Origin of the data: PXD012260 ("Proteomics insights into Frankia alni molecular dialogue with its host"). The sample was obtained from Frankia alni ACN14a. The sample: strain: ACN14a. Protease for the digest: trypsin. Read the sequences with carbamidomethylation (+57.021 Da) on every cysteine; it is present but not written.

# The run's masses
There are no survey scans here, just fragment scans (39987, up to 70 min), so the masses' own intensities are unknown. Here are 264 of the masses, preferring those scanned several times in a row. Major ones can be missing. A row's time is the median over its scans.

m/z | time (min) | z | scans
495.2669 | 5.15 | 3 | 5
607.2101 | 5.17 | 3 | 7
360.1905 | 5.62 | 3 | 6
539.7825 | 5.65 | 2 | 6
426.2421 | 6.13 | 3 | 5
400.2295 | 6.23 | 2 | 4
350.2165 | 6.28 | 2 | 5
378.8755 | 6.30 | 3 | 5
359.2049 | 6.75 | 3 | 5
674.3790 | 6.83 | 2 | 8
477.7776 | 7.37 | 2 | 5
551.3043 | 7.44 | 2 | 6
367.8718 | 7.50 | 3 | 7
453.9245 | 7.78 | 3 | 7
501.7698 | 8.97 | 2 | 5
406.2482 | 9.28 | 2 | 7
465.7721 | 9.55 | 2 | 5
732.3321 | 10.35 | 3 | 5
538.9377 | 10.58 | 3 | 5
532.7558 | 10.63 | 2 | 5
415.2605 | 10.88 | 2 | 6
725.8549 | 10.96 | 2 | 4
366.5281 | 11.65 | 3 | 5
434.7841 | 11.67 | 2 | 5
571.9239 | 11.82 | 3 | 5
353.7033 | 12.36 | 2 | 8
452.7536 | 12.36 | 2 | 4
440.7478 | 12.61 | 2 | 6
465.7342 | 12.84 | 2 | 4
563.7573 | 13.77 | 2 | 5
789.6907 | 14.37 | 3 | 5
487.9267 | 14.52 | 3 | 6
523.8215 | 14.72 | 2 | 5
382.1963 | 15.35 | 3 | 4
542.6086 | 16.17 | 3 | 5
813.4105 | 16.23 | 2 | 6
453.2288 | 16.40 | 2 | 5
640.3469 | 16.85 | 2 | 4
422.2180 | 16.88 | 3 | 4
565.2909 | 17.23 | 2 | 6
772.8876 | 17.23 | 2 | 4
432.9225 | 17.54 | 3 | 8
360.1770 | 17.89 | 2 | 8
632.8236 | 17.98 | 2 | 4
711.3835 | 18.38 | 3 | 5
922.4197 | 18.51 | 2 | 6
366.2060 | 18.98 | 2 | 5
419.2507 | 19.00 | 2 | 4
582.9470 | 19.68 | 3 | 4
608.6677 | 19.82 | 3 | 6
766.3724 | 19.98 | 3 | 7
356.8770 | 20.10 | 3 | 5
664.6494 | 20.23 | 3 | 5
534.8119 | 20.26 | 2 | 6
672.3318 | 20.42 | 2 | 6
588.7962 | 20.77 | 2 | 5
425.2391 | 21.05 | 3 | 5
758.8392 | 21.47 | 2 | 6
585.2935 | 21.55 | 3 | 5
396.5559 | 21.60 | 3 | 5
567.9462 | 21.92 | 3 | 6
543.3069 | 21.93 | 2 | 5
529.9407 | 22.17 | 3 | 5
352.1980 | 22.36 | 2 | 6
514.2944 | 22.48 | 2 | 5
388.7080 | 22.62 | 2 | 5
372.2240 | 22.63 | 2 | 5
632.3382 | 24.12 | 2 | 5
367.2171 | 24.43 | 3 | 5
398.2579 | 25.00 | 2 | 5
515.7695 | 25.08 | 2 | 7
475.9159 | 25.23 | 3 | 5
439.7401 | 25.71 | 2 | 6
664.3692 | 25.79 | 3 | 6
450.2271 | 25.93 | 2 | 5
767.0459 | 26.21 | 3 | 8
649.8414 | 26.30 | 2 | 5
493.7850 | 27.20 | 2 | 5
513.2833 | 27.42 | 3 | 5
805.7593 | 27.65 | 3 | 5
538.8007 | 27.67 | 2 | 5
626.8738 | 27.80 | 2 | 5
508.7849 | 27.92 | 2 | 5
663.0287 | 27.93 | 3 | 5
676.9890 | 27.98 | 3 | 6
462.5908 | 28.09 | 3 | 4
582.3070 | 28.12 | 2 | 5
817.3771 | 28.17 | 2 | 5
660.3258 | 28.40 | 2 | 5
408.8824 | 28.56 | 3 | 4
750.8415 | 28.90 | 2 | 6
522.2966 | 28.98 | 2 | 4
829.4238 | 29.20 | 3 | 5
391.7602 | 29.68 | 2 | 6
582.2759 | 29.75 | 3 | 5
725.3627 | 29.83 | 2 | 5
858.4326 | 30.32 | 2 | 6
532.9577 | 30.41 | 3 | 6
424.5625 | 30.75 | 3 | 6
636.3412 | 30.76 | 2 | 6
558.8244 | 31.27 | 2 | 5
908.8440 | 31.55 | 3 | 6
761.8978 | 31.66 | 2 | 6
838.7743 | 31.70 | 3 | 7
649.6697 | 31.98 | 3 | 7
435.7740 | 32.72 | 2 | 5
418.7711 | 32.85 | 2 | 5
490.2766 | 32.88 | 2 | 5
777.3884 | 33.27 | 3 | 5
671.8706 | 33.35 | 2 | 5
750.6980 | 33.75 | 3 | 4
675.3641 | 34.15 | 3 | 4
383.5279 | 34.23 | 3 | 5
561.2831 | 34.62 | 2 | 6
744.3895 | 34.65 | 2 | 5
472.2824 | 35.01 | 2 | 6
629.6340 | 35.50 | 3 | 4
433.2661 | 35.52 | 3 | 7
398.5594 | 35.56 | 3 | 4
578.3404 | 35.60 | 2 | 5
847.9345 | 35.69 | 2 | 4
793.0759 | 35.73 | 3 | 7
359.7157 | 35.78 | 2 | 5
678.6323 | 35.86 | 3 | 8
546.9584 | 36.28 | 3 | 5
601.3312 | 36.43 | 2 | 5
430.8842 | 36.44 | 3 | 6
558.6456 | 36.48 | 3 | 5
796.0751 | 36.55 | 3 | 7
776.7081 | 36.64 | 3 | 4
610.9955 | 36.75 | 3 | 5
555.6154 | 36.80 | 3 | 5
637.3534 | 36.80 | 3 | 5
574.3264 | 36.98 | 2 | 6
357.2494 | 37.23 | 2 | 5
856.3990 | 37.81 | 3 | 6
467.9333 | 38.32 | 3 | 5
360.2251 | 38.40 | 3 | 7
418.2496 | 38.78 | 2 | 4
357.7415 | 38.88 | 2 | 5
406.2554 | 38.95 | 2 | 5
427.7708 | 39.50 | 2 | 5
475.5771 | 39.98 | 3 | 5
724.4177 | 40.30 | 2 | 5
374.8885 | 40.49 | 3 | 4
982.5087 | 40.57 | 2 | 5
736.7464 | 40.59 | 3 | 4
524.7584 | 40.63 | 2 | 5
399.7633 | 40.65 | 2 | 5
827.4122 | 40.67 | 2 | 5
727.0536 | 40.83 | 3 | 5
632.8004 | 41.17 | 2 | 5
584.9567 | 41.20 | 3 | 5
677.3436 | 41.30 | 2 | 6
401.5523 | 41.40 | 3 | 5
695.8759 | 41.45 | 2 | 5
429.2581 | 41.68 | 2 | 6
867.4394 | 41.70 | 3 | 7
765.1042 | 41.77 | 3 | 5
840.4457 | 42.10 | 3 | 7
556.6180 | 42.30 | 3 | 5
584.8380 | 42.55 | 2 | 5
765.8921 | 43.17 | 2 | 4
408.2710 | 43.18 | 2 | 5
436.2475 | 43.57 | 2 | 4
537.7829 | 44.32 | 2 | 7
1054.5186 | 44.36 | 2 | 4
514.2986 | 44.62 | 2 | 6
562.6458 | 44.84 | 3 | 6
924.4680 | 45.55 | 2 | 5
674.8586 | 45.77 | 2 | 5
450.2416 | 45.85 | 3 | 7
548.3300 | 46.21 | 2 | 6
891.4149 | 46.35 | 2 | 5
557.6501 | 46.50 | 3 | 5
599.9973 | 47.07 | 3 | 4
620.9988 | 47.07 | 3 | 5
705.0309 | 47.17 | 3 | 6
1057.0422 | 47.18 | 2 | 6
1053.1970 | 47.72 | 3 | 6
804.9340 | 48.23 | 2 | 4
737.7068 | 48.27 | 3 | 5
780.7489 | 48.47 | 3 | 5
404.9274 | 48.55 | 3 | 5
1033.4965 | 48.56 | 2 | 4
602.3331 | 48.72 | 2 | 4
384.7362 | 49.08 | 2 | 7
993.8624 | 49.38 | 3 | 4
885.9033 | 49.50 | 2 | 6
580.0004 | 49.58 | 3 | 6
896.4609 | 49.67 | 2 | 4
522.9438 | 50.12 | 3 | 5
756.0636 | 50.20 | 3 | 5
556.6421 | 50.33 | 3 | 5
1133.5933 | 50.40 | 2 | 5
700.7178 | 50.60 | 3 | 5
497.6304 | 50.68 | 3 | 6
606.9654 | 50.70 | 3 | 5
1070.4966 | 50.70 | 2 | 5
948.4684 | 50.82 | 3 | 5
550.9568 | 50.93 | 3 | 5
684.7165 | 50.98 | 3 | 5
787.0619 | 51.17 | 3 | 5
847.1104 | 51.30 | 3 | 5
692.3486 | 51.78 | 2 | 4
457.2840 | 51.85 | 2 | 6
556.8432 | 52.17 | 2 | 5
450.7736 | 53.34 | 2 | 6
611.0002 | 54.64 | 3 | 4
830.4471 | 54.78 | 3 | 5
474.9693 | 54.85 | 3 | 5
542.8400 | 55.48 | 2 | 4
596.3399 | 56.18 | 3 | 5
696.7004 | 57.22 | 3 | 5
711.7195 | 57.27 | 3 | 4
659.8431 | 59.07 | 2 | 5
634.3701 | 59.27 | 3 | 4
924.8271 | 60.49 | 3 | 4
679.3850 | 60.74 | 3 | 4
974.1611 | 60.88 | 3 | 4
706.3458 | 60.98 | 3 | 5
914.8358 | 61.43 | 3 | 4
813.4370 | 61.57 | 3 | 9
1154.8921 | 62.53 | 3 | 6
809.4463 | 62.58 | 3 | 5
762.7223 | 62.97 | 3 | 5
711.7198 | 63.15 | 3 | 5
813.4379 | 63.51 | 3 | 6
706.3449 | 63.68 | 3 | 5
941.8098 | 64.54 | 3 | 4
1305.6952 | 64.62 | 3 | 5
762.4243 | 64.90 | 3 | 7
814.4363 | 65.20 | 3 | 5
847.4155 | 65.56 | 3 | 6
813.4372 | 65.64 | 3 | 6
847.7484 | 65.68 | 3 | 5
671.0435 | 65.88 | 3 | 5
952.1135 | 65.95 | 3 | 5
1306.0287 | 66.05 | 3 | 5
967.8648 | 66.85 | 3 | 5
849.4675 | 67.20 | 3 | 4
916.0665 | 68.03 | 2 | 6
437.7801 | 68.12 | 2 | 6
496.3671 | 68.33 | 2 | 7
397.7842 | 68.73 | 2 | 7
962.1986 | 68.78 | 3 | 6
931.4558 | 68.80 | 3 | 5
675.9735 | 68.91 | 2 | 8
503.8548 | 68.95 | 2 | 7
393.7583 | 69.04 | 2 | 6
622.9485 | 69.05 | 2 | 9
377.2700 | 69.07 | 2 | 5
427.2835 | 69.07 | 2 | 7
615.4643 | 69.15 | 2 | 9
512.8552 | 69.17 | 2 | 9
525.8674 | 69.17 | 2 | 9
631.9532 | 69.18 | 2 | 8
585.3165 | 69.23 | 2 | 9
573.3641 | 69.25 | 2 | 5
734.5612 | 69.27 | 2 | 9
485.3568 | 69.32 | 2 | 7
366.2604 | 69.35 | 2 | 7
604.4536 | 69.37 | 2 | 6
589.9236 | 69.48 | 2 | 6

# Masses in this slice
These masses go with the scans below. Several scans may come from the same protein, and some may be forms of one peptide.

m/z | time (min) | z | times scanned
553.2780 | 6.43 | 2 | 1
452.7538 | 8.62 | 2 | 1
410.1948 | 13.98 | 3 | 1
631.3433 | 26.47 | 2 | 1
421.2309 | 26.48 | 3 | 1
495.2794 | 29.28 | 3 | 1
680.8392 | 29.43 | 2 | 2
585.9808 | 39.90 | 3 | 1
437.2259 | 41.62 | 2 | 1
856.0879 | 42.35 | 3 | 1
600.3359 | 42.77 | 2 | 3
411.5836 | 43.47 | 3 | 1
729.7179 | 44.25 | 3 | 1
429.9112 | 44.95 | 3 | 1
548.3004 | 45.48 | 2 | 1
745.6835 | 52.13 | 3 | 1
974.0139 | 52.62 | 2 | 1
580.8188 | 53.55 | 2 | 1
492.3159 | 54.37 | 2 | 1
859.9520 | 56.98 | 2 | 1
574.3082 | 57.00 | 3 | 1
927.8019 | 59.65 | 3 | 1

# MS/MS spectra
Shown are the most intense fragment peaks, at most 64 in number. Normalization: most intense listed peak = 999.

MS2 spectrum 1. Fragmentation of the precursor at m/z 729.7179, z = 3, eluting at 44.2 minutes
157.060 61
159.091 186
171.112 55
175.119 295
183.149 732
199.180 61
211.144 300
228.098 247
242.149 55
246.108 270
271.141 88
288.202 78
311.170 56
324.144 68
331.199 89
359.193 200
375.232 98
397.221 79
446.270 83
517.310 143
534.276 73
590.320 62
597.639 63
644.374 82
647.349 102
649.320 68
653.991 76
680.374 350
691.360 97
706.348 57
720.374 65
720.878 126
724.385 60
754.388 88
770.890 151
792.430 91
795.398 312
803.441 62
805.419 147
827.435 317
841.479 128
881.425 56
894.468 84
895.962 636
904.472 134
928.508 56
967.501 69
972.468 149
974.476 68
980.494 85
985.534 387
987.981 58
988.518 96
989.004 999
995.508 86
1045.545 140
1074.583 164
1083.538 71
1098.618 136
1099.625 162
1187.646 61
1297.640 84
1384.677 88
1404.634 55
Identified fragments: immonium W (159.091); y1 (175.119); a2 (183.149); b2 (211.144); int WH (324.144); y3 (375.232); b3 (397.221); y4 (446.270); y5 (517.310); b4 (534.276); y6 (680.374); b12(2+) (754.388); y13(2+) (770.890); y7 (795.398); y14(2+) (827.435); y8 (894.468); y15(2+) (895.962); y16-NH3(2+) (980.494); y16(2+) (989.004); y9 (995.508); y17(2+) (1045.545); y12 (1384.677)
Proposed sequence: PIWHIRPYETVDYAATVR 0.99
Protein: AAA family Cell division control ATPase (Partial match) (FRAAL5516, Q0REG1)
Probable co-eluting peptide: SSALIGSPQQIIDK, charge 2, m/z 728.90; its peaks: b3 (246.108); b4 (359.193); y7 (841.479); y8 (928.508); y9 (985.534); y10 (1098.618)

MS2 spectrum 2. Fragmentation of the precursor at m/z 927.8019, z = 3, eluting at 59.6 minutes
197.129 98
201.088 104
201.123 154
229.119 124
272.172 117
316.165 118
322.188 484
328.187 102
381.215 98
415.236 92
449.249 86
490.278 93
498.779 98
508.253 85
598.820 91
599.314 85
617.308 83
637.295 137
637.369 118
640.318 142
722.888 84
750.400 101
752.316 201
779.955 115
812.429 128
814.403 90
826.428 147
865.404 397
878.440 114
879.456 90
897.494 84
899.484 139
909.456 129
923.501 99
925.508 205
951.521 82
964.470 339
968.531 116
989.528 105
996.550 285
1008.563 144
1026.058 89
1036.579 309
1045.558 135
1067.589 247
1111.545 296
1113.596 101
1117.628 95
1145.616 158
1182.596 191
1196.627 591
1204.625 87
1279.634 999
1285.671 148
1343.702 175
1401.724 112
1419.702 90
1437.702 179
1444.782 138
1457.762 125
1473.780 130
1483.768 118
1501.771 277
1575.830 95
Identified fragments: none
Proposed sequence: no reliable match

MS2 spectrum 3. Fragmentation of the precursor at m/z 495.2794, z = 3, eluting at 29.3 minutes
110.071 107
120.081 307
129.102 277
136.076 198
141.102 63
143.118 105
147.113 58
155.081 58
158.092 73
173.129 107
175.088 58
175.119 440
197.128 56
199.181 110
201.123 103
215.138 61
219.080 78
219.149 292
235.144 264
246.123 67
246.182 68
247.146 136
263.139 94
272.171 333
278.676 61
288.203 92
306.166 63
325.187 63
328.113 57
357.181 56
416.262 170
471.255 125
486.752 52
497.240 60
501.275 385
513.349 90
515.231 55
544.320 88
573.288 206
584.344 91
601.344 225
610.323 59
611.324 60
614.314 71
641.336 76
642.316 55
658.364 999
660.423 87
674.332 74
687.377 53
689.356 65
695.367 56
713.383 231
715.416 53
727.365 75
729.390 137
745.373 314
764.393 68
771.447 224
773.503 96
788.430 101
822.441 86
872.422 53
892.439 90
Identified fragments: y1-NH3 (158.092); y1 (175.119); y2 (288.203); y3 (416.262); b4 (471.255); y4 (544.320); b5 (584.344); y5 (601.344); y6-NH3 (641.336); y6 (658.364); b6-H2O (695.367); b6 (713.383); y7 (771.447)
Proposed sequence: VKQDIEIGGQQLR 0.99
Protein: Cytochrome P450 (FRAAL2894, Q0RLR6)

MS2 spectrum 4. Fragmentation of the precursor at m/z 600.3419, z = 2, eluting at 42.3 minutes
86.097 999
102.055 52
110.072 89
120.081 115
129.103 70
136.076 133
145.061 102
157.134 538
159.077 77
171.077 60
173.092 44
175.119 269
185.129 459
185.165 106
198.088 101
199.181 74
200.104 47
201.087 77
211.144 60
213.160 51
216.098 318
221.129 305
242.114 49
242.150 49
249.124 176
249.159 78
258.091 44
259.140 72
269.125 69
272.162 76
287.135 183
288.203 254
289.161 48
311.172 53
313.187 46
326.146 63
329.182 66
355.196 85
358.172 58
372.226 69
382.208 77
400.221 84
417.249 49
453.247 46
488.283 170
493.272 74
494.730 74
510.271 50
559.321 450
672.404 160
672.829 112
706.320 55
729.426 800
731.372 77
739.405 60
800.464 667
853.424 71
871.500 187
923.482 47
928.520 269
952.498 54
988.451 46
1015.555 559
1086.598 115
Identified fragments: immonium L/I (86.097); immonium E (102.055); int SG (145.061); a2 (157.134); int AS (159.077); int AE-CO (173.092); y1 (175.119); b2 (185.129); int ASG-H2O (198.088); int GAA (200.104); int AE (201.087); int ASG (216.098); int AGL (242.150); b3 (272.162); int ASGA (287.135); y2 (288.203); b4-H2O (311.172); int AAGL (313.187); b4 (329.182); a5 (372.226); b5-H2O (382.208); b5 (400.221); y3 (417.249); b6-H2O (453.247); y4 (488.283); b7-H2O (510.271); y5 (559.321); y6 (672.404); y7 (729.426); y8 (800.464); y9 (871.500); y10 (928.520); y11 (1015.555); y12 (1086.598)
Proposed sequence: LASGAAGLAAELR 0.99
Protein: AAA family Cell division control ATPase (Partial match) (FRAAL5516, Q0REG1)

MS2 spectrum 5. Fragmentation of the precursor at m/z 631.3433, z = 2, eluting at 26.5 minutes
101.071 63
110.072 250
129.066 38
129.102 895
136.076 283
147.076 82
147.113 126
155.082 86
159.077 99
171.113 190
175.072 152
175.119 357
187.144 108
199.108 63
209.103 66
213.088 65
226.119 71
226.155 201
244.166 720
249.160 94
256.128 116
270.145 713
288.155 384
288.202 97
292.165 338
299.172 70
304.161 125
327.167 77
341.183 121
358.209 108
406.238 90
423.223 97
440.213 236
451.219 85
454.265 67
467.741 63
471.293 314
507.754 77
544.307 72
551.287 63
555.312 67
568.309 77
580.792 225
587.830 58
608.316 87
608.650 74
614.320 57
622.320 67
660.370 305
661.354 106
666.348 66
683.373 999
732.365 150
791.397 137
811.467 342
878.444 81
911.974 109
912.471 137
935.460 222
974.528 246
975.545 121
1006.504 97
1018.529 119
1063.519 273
Identified fragments: y1-H2O (129.102); immonium Y (136.076); a2 (147.076); y1 (147.113); b2 (175.072); int PD (213.088); y2-H2O (226.155); y2 (244.166); b3-H2O (270.145); b3 (288.155); int YK (292.165); y3-NH3 (341.183); y3 (358.209); y7(2+) (406.238); a4 (423.223); int PDLN (440.213); b4 (451.219); y4-NH3 (454.265); y4 (471.293); y9(2+) (544.307); y5-H2O (568.309); y10(2+) (587.830); y6-NH3 (666.348); y6 (683.373); b7 (791.397); y7 (811.467); y8 (974.528); b9 (1018.529)
Proposed sequence: SSLYKPDLNPK 0.99
Protein: GH26 domain-containing protein (FRAAL1792, Q0RPT5)
Probable co-eluting peptide: TPGAGSMPTSVTR, charge 2, m/z 631.31; its peaks: y1 (175.119); b2 (199.108); b3 (256.128); b4 (327.167); y6 (660.370); y8 (878.444); y9 (935.460); y10 (1006.504); y11 (1063.519)

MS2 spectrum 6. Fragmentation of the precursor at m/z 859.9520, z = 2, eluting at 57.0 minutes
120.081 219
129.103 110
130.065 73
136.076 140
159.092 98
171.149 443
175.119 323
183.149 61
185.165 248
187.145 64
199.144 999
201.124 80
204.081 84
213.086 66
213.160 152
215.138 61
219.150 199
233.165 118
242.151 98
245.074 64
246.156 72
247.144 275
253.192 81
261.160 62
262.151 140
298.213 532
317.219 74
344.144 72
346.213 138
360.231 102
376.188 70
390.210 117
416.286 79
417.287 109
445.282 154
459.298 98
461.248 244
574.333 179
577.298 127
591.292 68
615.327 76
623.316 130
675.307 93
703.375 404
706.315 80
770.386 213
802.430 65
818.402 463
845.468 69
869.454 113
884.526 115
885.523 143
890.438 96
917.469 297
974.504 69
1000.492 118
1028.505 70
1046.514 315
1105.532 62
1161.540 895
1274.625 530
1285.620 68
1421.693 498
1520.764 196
Identified fragments: immonium F (120.081); a2 (171.149); y1 (175.119); b2 (199.144); int VF-CO (219.150); int FI-CO (233.165); int VF (247.144); int FI (261.160); y2 (262.151); b3 (298.213); int DEV (344.144); int VVF (346.213); int VFI (360.231); int FID (376.188); y3 (390.210); a4 (417.287); b4 (445.282); int VVFI (459.298); y4 (461.248); y5 (574.333); y6 (703.375); b7 (802.430); y7 (818.402); y8 (917.469); y9-H2O (1028.505); y9 (1046.514); y10 (1161.540); y11 (1274.625); y12 (1421.693); y13 (1520.764)
Proposed sequence: VVVFIDEVDEIAQSR 0.99
Protein: AAA family Cell division control ATPase (Partial match) (FRAAL5516, Q0REG1)

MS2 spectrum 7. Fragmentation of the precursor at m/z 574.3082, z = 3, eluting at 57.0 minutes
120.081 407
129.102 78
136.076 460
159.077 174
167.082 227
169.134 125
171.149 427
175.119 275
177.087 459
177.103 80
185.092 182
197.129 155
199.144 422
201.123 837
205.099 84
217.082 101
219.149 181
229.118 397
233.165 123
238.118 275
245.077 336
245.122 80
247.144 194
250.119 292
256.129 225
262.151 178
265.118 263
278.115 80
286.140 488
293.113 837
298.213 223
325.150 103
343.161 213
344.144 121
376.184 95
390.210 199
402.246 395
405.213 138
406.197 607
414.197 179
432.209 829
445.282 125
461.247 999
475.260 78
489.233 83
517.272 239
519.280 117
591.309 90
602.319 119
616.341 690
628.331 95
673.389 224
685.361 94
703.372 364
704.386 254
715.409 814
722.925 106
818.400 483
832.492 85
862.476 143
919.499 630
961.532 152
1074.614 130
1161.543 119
Identified fragments: immonium F (120.081); a2 (171.149); y1 (175.119); b2 (199.144); y2-NH3 (245.122); y2 (262.151); b3 (298.213); int DEV (344.144); int FID (376.184); y3 (390.210); b4 (445.282); y4 (461.247); b6 (673.389); y6-H2O (685.361); y6 (703.372); y7 (818.400); y10 (1161.543)
Proposed sequence: VVVFIDEVDEIAQSR isolated at M+2 0.99
Protein: AAA family Cell division control ATPase (Partial match) (FRAAL5516, Q0REG1)

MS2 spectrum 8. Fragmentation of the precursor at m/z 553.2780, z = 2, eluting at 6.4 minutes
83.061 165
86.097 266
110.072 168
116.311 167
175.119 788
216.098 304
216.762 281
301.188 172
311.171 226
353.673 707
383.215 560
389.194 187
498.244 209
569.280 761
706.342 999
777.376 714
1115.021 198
Identified fragments: immonium L/I (86.097); immonium H (110.072); y1 (175.119); b3 (216.098); b4-H2O (311.171); y6(2+) (353.673); y3 (383.215); y7(2+) (389.194); y4 (498.244); y5 (569.280); y6 (706.342); y7 (777.376)
Proposed sequence: GASLAHADAHR 0.99
Protein: Uncharacterized protein (FRAAL0241, Q0RU26)

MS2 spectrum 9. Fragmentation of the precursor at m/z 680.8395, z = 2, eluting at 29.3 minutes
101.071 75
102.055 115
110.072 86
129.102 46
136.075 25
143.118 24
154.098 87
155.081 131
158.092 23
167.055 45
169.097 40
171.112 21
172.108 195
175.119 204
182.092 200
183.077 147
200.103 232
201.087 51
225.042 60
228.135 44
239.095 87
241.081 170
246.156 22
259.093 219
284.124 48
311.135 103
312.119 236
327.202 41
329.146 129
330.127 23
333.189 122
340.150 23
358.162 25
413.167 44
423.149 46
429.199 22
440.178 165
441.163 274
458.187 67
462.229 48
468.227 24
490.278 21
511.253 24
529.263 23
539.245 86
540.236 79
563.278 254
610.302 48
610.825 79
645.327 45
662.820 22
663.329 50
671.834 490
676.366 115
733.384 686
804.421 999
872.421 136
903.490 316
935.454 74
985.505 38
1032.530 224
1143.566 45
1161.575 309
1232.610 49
Identified fragments: a1 (101.071); immonium E (102.055); int VA-CO (143.118); y1-NH3 (158.092); int VA (171.112); a2 (172.108); y1 (175.119); b2-H2O (182.092); b2-NH3 (183.077); b2 (200.103); int AE (201.087); int VAG (228.135); int EE-H2O (241.081); y2 (246.156); int EE (259.093); b3-H2O (311.135); b3-NH3 (312.119); b3 (329.146); int AEE (330.127); y3 (333.189); int EEV-H2O (340.150); int EEV (358.162); int AEEV (429.199); b4-H2O (440.178); b4-NH3 (441.163); b4 (458.187); y4 (462.229); b5-H2O (539.245); y5 (563.278); prec-H2O(2+) (671.834); y6 (676.366); y7 (733.384); y8 (804.421); y9 (903.490); y10 (1032.530); y11-H2O (1143.566); y11 (1161.575); y12 (1232.610)
Proposed sequence: QAEEVAGLTESAR 0.99
Protein: Phage shock protein (FRAAL5728, Q0RDV6)

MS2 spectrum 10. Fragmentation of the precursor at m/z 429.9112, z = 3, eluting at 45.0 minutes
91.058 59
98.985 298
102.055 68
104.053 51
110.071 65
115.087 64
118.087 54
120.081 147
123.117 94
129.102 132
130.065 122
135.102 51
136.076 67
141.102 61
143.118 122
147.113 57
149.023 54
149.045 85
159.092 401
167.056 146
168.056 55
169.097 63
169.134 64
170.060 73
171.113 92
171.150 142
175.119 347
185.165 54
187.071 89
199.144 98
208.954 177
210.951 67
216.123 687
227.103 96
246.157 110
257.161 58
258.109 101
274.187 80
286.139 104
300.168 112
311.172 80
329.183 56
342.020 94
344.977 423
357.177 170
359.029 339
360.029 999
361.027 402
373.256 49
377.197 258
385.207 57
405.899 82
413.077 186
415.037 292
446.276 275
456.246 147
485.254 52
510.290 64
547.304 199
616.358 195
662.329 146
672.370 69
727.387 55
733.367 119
Identified fragments: immonium E (102.055); immonium F (120.081); immonium W (159.092); y1 (175.119); y2-NH3 (257.161); y2 (274.187); y5-NH3(2+) (300.168); y3 (373.256); b4 (446.276); y5 (616.358); b6 (672.370); y6-H2O (727.387)
Proposed sequence: KFAVPEWGVVR 0.99
Protein: GH26 domain-containing protein (FRAAL1792, Q0RPT5)
Probable co-eluting peptide: VVADAVADGLMAR, charge 3, m/z 429.90; its peaks: b2 (199.144); y2 (246.157); y3 (377.197); b4 (385.207); b5 (456.246); y5 (547.304); y6 (662.329); y7 (733.367)

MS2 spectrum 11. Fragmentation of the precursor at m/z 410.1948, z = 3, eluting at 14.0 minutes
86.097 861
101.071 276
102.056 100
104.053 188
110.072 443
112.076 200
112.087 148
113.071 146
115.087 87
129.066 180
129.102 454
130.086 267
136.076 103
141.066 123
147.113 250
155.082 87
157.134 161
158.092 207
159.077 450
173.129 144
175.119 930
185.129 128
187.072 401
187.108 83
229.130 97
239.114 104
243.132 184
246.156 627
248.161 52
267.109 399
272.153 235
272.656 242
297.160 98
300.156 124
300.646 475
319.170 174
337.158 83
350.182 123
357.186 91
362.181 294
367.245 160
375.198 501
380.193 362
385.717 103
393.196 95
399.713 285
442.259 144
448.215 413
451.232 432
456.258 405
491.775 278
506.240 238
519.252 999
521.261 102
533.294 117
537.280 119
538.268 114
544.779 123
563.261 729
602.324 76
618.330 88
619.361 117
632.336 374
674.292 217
Identified fragments: immonium L/I (86.097); immonium Q (101.071); immonium E (102.056); immonium M (104.053); immonium H (110.072); immonium R-NH3 (112.087); int AS-H2O (141.066); int LA-CO (157.134); y1-NH3 (158.092); int AS (159.077); y1 (175.119); int LA (185.129); y2-NH3 (229.130); a2 (239.114); int EL (243.132); y2 (246.156); b2 (267.109); y6-H2O(2+) (337.158); y3-H2O (357.186); y3 (375.198); b3 (380.193); b4 (451.232); y4 (506.240); b5 (538.268); y5 (563.261); y6-NH3 (674.292)
Proposed sequence: HELASQGMEAR 0.99
Protein: Phage shock protein (FRAAL5728, Q0RDV6)

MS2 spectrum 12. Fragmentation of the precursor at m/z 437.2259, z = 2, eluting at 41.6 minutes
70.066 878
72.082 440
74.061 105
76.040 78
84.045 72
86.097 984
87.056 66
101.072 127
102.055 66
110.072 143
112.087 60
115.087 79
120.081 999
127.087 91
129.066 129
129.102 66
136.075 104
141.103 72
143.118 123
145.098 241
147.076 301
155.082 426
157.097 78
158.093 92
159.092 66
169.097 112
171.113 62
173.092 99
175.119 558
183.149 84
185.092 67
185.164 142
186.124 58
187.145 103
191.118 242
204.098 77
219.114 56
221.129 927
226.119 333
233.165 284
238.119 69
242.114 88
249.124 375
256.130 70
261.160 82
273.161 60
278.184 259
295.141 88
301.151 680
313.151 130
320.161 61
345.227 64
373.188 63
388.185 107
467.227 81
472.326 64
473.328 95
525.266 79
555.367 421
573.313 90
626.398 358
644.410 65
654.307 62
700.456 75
Identified fragments: immonium P (70.066); y1 (76.040); immonium L/I (86.097); immonium F (120.081); y2-H2O (129.066); y2 (147.076); y3 (204.098); int GPA (226.119); a2 (233.165); int PAS-H2O (238.119); int SPG (242.114); int PAS (256.130); b2 (261.160); y4 (301.151); int GPAS (313.151); int FGPA (373.188); y5 (388.185); b6 (573.313)
Proposed sequence: LFGPASPGAG 0.99
Protein: GH26 domain-containing protein (FRAAL1792, Q0RPT5)
Probable co-eluting peptide: TFAPIGIR, charge 2, m/z 437.76; its peaks: y1 (175.119); b2 (249.124); b3 (320.161); y3 (345.227); y5 (555.367); y6 (626.398)

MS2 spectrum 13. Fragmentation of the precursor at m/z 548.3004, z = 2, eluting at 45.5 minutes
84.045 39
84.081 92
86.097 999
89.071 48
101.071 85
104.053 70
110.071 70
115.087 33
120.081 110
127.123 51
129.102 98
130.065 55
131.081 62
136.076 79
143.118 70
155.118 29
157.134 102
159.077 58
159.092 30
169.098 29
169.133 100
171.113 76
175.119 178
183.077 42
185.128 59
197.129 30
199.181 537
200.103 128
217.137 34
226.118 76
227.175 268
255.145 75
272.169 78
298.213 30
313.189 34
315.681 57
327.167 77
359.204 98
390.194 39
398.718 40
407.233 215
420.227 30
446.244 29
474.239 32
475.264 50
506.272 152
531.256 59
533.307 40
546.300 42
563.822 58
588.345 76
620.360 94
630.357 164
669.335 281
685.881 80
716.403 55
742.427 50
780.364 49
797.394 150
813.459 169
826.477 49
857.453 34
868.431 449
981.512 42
Identified fragments: immonium Q-NH3 (84.045); immonium L/I (86.097); immonium Q (101.071); immonium F (120.081); immonium Y (136.076); int LA-CO (157.134); y1 (175.119); int LA (185.128); a2 (199.181); int AQ (200.103); b2 (227.175); y2-NH3 (255.145); y2 (272.169); b3 (298.213); int LAQ (313.189); y3 (359.204); y6-H2O(2+) (390.194); y4 (506.272); y5 (669.335); y6-NH3 (780.364); y6 (797.394); y7 (868.431); y8 (981.512)
Proposed sequence: LLAQYFSPR isolated at M+1 0.90
Protein: Cytochrome P450 (FRAAL2894, Q0RLR6)

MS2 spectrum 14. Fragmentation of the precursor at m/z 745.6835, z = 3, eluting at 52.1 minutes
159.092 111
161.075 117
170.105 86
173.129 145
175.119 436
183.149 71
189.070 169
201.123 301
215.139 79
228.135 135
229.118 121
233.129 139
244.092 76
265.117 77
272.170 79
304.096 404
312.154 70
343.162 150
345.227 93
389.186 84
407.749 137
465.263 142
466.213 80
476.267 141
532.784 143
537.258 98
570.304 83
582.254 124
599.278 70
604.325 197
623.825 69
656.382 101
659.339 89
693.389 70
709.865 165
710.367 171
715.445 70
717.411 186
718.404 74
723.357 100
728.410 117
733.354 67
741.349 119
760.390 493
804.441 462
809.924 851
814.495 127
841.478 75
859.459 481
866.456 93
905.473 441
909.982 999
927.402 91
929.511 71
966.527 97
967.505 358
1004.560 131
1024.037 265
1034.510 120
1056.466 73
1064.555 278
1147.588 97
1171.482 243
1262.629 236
Identified fragments: immonium W (159.092); y1 (175.119); y3 (345.227); y4 (476.267); y9(2+) (532.784); b5 (537.258); y5 (604.325); y6 (717.411); b7 (741.349); y7 (804.441); y8 (967.505); b10 (1056.466); y9 (1064.555); b11 (1171.482)
Proposed sequence: AAWHAGFGEEDPYSLQMGLR 0.99
Protein: Uncharacterized protein (FRAAL0241, Q0RU26)

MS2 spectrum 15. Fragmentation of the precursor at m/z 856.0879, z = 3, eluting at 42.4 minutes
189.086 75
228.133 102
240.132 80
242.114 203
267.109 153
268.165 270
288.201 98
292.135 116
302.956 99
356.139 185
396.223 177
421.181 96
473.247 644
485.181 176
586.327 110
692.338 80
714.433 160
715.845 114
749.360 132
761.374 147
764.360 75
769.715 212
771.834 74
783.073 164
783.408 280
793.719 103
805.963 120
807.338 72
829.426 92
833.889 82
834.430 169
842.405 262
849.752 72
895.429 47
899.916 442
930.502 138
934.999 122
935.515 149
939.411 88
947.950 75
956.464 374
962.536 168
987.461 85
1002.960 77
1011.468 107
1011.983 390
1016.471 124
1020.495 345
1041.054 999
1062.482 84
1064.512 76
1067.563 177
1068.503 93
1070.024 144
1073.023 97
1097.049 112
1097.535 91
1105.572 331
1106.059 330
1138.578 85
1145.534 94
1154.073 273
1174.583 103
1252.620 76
Identified fragments: b2 (189.086); int VQ (228.133); int APA (240.132); b3-H2O (242.114); int PAV (268.165); int PAVQ (396.223); y5 (473.247); y6 (586.327); y13(2+) (692.338); y7 (714.433); y14(2+) (749.360); y21(3+) (769.715); y15-NH3(2+) (833.889); y15(2+) (842.405); y16(2+) (899.916); y9 (930.502); y17-NH3(2+) (947.950); y17(2+) (956.464); y18-H2O(2+) (1011.468); y18-NH3(2+) (1011.983); y18(2+) (1020.495); y10 (1067.563); y19(2+) (1070.024); y20-NH3(2+) (1097.049); y11 (1138.578); y21-NH3(2+) (1145.534); y21(2+) (1154.073); y12 (1252.620)
Proposed sequence: STAPAVQIDWNMNAHTDKLPGSGR 0.99
Protein: GH26 domain-containing protein (FRAAL1792, Q0RPT5)

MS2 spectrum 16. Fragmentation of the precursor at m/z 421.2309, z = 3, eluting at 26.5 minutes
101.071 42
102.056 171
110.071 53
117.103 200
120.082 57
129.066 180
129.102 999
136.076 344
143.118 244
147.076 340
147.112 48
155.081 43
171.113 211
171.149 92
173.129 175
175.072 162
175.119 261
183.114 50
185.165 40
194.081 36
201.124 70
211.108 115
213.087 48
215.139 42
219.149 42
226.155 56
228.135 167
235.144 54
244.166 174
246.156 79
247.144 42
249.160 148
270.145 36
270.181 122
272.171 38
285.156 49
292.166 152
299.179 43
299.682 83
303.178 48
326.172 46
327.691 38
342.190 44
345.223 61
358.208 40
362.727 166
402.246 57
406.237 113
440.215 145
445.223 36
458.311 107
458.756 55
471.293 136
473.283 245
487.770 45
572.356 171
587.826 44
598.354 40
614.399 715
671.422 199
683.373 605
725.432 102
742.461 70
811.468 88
Same neutral mass as scan 5, in a different charge state and at about the same time. Recurring here: that scan's y1, y2, y3, y4, y6, y7, y7(2+) and y10(2+).
Identified fragments: y1-H2O (129.102); immonium Y (136.076); a2 (147.076); y1 (147.112); b2 (175.072); y2-H2O (226.155); y2 (244.166); b3-H2O (270.145); int PDL (326.172); y6(2+) (342.190); y3 (358.208); y7(2+) (406.237); int PDLN (440.215); y4 (471.293); y8(2+) (487.770); y10(2+) (587.826); y6 (683.373); y7 (811.468)
Proposed sequence: SSLYKPDLNPK 0.99
Protein: GH26 domain-containing protein (FRAAL1792, Q0RPT5)
Probable co-eluting peptide: VQGVLVAR, charge 2, m/z 421.27; its peaks: y1 (175.119); b2 (228.135); y2 (246.156); b3 (285.156); y3 (345.223); y4 (458.311); y6 (614.399); y7 (742.461)

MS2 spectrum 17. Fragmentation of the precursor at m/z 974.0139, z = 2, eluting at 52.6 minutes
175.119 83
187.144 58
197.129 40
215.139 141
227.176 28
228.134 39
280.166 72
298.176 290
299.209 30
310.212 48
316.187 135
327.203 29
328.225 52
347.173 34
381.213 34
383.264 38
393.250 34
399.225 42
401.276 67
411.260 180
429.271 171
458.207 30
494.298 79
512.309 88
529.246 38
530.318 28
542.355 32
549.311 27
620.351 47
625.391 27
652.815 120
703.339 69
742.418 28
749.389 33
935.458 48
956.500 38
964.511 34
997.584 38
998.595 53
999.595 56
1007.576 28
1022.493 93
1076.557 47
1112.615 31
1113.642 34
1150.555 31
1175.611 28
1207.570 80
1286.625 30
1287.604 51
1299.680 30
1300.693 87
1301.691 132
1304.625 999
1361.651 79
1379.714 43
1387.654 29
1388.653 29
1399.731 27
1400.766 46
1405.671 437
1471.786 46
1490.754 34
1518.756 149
Identified fragments: y1 (175.119); a2 (187.144); b2-H2O (197.129); b2 (215.139); int LI (227.176); int LN (228.134); b3-H2O (298.176); int TLI-H2O (310.212); b3 (316.187); int TLI (328.225); a4 (401.276); b4-H2O (411.260); b4 (429.271); b5 (542.355); y4 (549.311); y5 (620.351); b6-H2O (625.391); y12(2+) (652.815); y13(2+) (703.339); y6 (749.389); y8 (935.458); y9 (1022.493); y10 (1150.555); y11 (1207.570); y12-NH3 (1287.604); y12 (1304.625); y13-H2O (1387.654); y13-NH3 (1388.653); y13 (1405.671); y14 (1518.756)
Proposed sequence: ITTLITPGQSGEEAFLNR 0.99
Protein: AAA family Cell division control ATPase (Partial match) (FRAAL5516, Q0REG1)

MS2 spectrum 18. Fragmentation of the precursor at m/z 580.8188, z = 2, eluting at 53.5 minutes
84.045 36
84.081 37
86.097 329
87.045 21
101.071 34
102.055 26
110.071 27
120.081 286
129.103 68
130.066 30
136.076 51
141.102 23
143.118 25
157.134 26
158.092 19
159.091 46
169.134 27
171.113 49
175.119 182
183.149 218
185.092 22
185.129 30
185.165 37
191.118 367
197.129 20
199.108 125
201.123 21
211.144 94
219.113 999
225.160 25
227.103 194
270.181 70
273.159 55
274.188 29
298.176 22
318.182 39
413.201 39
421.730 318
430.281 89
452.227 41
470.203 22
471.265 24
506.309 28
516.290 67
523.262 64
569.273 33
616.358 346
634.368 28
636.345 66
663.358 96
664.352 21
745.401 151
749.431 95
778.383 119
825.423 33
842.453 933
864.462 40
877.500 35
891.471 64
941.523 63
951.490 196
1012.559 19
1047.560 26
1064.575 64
Identified fragments: immonium E-H2O (84.045); immonium E (102.055); immonium F (120.081); int AV-CO (143.118); y1-NH3 (158.092); immonium W (159.091); int VP-CO (169.134); int AV (171.113); y1 (175.119); a2 (191.118); int VP (197.129); int PE-CO (199.108); b2 (219.113); int PE (227.103); y2 (274.188); b3 (318.182); y7(2+) (421.730); y4 (430.281); int PEWG (470.203); y8(2+) (471.265); int PEWGV (569.273); y5 (616.358); y6 (745.401); y7-NH3 (825.423); y7 (842.453); y8 (941.523); y9 (1012.559)
Proposed sequence: FAVPEWGVVR isolated at M+1 0.99
Protein: GH26 domain-containing protein (FRAAL1792, Q0RPT5)

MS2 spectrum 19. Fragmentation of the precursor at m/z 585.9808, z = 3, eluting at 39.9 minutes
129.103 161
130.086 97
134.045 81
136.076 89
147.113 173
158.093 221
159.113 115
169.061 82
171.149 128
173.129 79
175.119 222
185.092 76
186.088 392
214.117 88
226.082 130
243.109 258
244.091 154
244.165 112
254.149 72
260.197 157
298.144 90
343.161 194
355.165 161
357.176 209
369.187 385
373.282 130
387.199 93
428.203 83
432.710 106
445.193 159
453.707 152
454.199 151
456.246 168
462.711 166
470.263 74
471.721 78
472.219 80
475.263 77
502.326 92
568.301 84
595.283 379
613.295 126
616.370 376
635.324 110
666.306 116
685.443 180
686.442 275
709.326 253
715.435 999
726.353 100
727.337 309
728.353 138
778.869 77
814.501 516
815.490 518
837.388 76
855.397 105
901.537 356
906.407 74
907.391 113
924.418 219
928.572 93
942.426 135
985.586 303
Identified fragments: y1-H2O (129.103); y1-NH3 (130.086); y1 (147.113); int VN (214.117); int EN-H2O (226.082); int NQ (243.109); int EN (244.091); y2 (260.197); b5-H2O(2+) (298.144); int VNE (343.161); b6-H2O(2+) (355.165); int NEL (357.176); b3-H2O (369.187); y3 (373.282); b3 (387.199); b7(2+) (428.203); int VNEL (456.246); b8-H2O(2+) (462.711); int NELL (470.263); b8(2+) (471.721); b8(2+) M+1 (472.219); y4 (502.326); b5-H2O (595.283); b5 (613.295); y5 (616.370); b6-H2O (709.326); y6 (715.435); b6 (727.337); y7 (814.501); b7-H2O (837.388); b7 (855.397); y8 (901.537); b8-H2O (924.418); b8 (942.426)
Proposed sequence: ETRPENQSVVNELLK 0.99
Protein: AAA family Cell division control ATPase (Partial match) (FRAAL5516, Q0REG1)

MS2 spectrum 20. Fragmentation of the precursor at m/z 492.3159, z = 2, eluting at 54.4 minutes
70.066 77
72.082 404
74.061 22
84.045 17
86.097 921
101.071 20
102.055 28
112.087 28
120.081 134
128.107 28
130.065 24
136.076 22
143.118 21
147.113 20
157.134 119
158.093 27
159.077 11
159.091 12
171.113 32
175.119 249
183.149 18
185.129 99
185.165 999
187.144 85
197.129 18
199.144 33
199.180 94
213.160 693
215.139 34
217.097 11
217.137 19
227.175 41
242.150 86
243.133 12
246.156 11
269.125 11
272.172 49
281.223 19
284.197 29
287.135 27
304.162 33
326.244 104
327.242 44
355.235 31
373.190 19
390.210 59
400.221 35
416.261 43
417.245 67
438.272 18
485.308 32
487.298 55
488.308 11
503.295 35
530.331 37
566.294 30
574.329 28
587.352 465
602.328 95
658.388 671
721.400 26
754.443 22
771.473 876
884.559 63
Identified fragments: immonium V (72.082); immonium E-H2O (84.045); immonium L/I (86.097); immonium E (102.055); immonium R-NH3 (112.087); int GL-CO (143.118); int LA-CO (157.134); y1-NH3 (158.093); int GL (171.113); y1 (175.119); int LA (185.129); a2 (185.165); int LL-CO (199.180); b2 (213.160); int LE-CO (215.139); int LL (227.175); int LAG (242.150); int LE (243.133); int GLL (284.197); y2-NH3 (287.135); y2 (304.162); b3 (326.244); int LLAG (355.235); y3-NH3 (400.221); y3 (417.245); y4 (530.331); y5 (587.352); y6 (658.388); y7-NH3 (754.443); y7 (771.473); y8 (884.559)
Proposed sequence: VLLAGLLER 0.99
Protein: AAA family Cell division control ATPase (Partial match) (FRAAL5516, Q0REG1)

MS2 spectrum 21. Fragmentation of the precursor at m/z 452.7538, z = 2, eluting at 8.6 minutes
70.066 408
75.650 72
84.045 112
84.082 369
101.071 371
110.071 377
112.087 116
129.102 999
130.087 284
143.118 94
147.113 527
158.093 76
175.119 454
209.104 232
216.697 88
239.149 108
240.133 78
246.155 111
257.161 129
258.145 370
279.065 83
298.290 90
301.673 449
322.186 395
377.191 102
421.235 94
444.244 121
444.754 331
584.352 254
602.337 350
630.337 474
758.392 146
Identified fragments: immonium P (70.066); immonium Q-NH3 (84.045); immonium K-NH3 (84.082); immonium Q (101.071); immonium R-NH3 (112.087); y1-H2O (129.102); y1-NH3 (130.087); y1 (147.113); y2-H2O (257.161); y2-NH3 (258.145); b3 (377.191); prec-NH3(2+) (444.244); a6 (602.337); b6 (630.337); b7 (758.392)
Proposed sequence: GYRGPVQK 0.65 / none of these 0.35
Protein: Hypothetical zinc metalloprotease (FRAAL5773, Q0RDR1), if the peptide is right

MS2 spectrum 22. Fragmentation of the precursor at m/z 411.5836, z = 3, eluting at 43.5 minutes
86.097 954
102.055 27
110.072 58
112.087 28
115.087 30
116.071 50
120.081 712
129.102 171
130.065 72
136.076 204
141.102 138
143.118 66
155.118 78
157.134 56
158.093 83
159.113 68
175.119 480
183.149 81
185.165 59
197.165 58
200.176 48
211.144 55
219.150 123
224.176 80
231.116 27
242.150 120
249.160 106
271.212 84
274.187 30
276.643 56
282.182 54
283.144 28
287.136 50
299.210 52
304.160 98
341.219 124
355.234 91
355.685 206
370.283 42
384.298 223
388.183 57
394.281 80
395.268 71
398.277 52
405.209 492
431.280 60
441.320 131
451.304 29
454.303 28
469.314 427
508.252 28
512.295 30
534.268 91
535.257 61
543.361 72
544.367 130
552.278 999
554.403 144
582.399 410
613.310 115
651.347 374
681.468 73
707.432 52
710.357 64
Identified fragments: immonium L/I (86.097); immonium E (102.055); immonium R-NH3 (112.087); immonium F (120.081); y1-NH3 (158.093); y1 (175.119); a2 (200.176); b2-NH3 (211.144); int GLA (242.150); y4(2+) (276.643); y2-NH3 (287.136); y2 (304.160); int VGLA (341.219); int GLAI (355.234); a4 (370.283); y3-NH3 (388.183); b4 (398.277); y3 (405.209); a5 (441.320); b5-H2O (451.304); b5 (469.314); y4-H2O (534.268); y4-NH3 (535.257); y4 (552.278); a6 (554.403); b6 (582.399); y5 (651.347); b7 (681.468)
Proposed sequence: KVGLAIVFTER 0.99
Protein: GH26 domain-containing protein (FRAAL1792, Q0RPT5)

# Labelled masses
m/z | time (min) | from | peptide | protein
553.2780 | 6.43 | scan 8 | GASLAHADAHR | Uncharacterized protein (Q0RU26)
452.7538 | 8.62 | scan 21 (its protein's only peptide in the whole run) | GYRGPVQK (uncertain) | Hypothetical zinc metalloprotease (Q0RDR1), if the peptide is right (rests on one peptide)
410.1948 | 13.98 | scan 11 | HELASQGMEAR | Phage shock protein (Q0RDV6)
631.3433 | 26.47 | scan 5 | SSLYKPDLNPK | GH26 domain-containing protein (Q0RPT5)
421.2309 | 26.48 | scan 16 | SSLYKPDLNPK | GH26 domain-containing protein (Q0RPT5)
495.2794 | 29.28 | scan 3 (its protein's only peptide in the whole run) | VKQDIEIGGQQLR | Cytochrome P450 (Q0RLR6) (rests on one peptide)
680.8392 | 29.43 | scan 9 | QAEEVAGLTESAR | Phage shock protein (Q0RDV6)
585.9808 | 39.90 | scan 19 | ETRPENQSVVNELLK | AAA family Cell division control ATPase (Partial match) (Q0REG1)
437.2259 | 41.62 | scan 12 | LFGPASPGAG | GH26 domain-containing protein (Q0RPT5)
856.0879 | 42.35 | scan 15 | STAPAVQIDWNMNAHTDKLPGSGR | GH26 domain-containing protein (Q0RPT5)
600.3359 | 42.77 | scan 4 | LASGAAGLAAELR | AAA family Cell division control ATPase (Partial match) (Q0REG1)
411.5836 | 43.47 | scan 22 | KVGLAIVFTER | GH26 domain-containing protein (Q0RPT5)
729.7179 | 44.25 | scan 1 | PIWHIRPYETVDYAATVR | AAA family Cell division control ATPase (Partial match) (Q0REG1)
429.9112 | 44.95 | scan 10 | KFAVPEWGVVR | GH26 domain-containing protein (Q0RPT5)
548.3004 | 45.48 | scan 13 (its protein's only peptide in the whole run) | LLAQYFSPR isolated at M+1 | Cytochrome P450 (Q0RLR6) (rests on one peptide)
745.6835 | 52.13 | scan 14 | AAWHAGFGEEDPYSLQMGLR | Uncharacterized protein (Q0RU26)
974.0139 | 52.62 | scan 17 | ITTLITPGQSGEEAFLNR | AAA family Cell division control ATPase (Partial match) (Q0REG1)
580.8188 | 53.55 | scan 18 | FAVPEWGVVR isolated at M+1 | GH26 domain-containing protein (Q0RPT5)
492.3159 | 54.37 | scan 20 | VLLAGLLER | AAA family Cell division control ATPase (Partial match) (Q0REG1)
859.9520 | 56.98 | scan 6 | VVVFIDEVDEIAQSR | AAA family Cell division control ATPase (Partial match) (Q0REG1)
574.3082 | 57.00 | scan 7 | VVVFIDEVDEIAQSR isolated at M+2 | AAA family Cell division control ATPase (Partial match) (Q0REG1)
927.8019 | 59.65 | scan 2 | unknown | -

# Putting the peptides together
- Scans 1, 4, 6, 7, 17, 19 and 20: 6 peptides of AAA family Cell division control ATPase (Partial match) (FRAAL5516, Q0REG1). These scans cover residues 2-19, 111-128, 236-248, 260-289 and 338-346 of its 447 residues.
- Scans 3 and 13: 2 peptides of Cytochrome P450 (FRAAL2894, Q0RLR6). These scans cover residues 96-104 and 293-305 of its 402 residues.
- Scans 5, 10, 12, 15, 16, 18 and 22: 6 peptides of GH26 domain-containing protein (FRAAL1792, Q0RPT5). These scans cover residues 65-75, 176-199, 254-264, 306-316 and 324-333 of its 333 residues.
- Scans 8 and 14: 2 peptides of Uncharacterized protein (FRAAL0241, Q0RU26). These scans cover residues 695-705 and 935-954 of its 1346 residues.
- Scans 9 and 11: 2 peptides of Phage shock protein (FRAAL5728, Q0RDV6). These scans cover residues 65-77 and 204-214 of its 311 residues.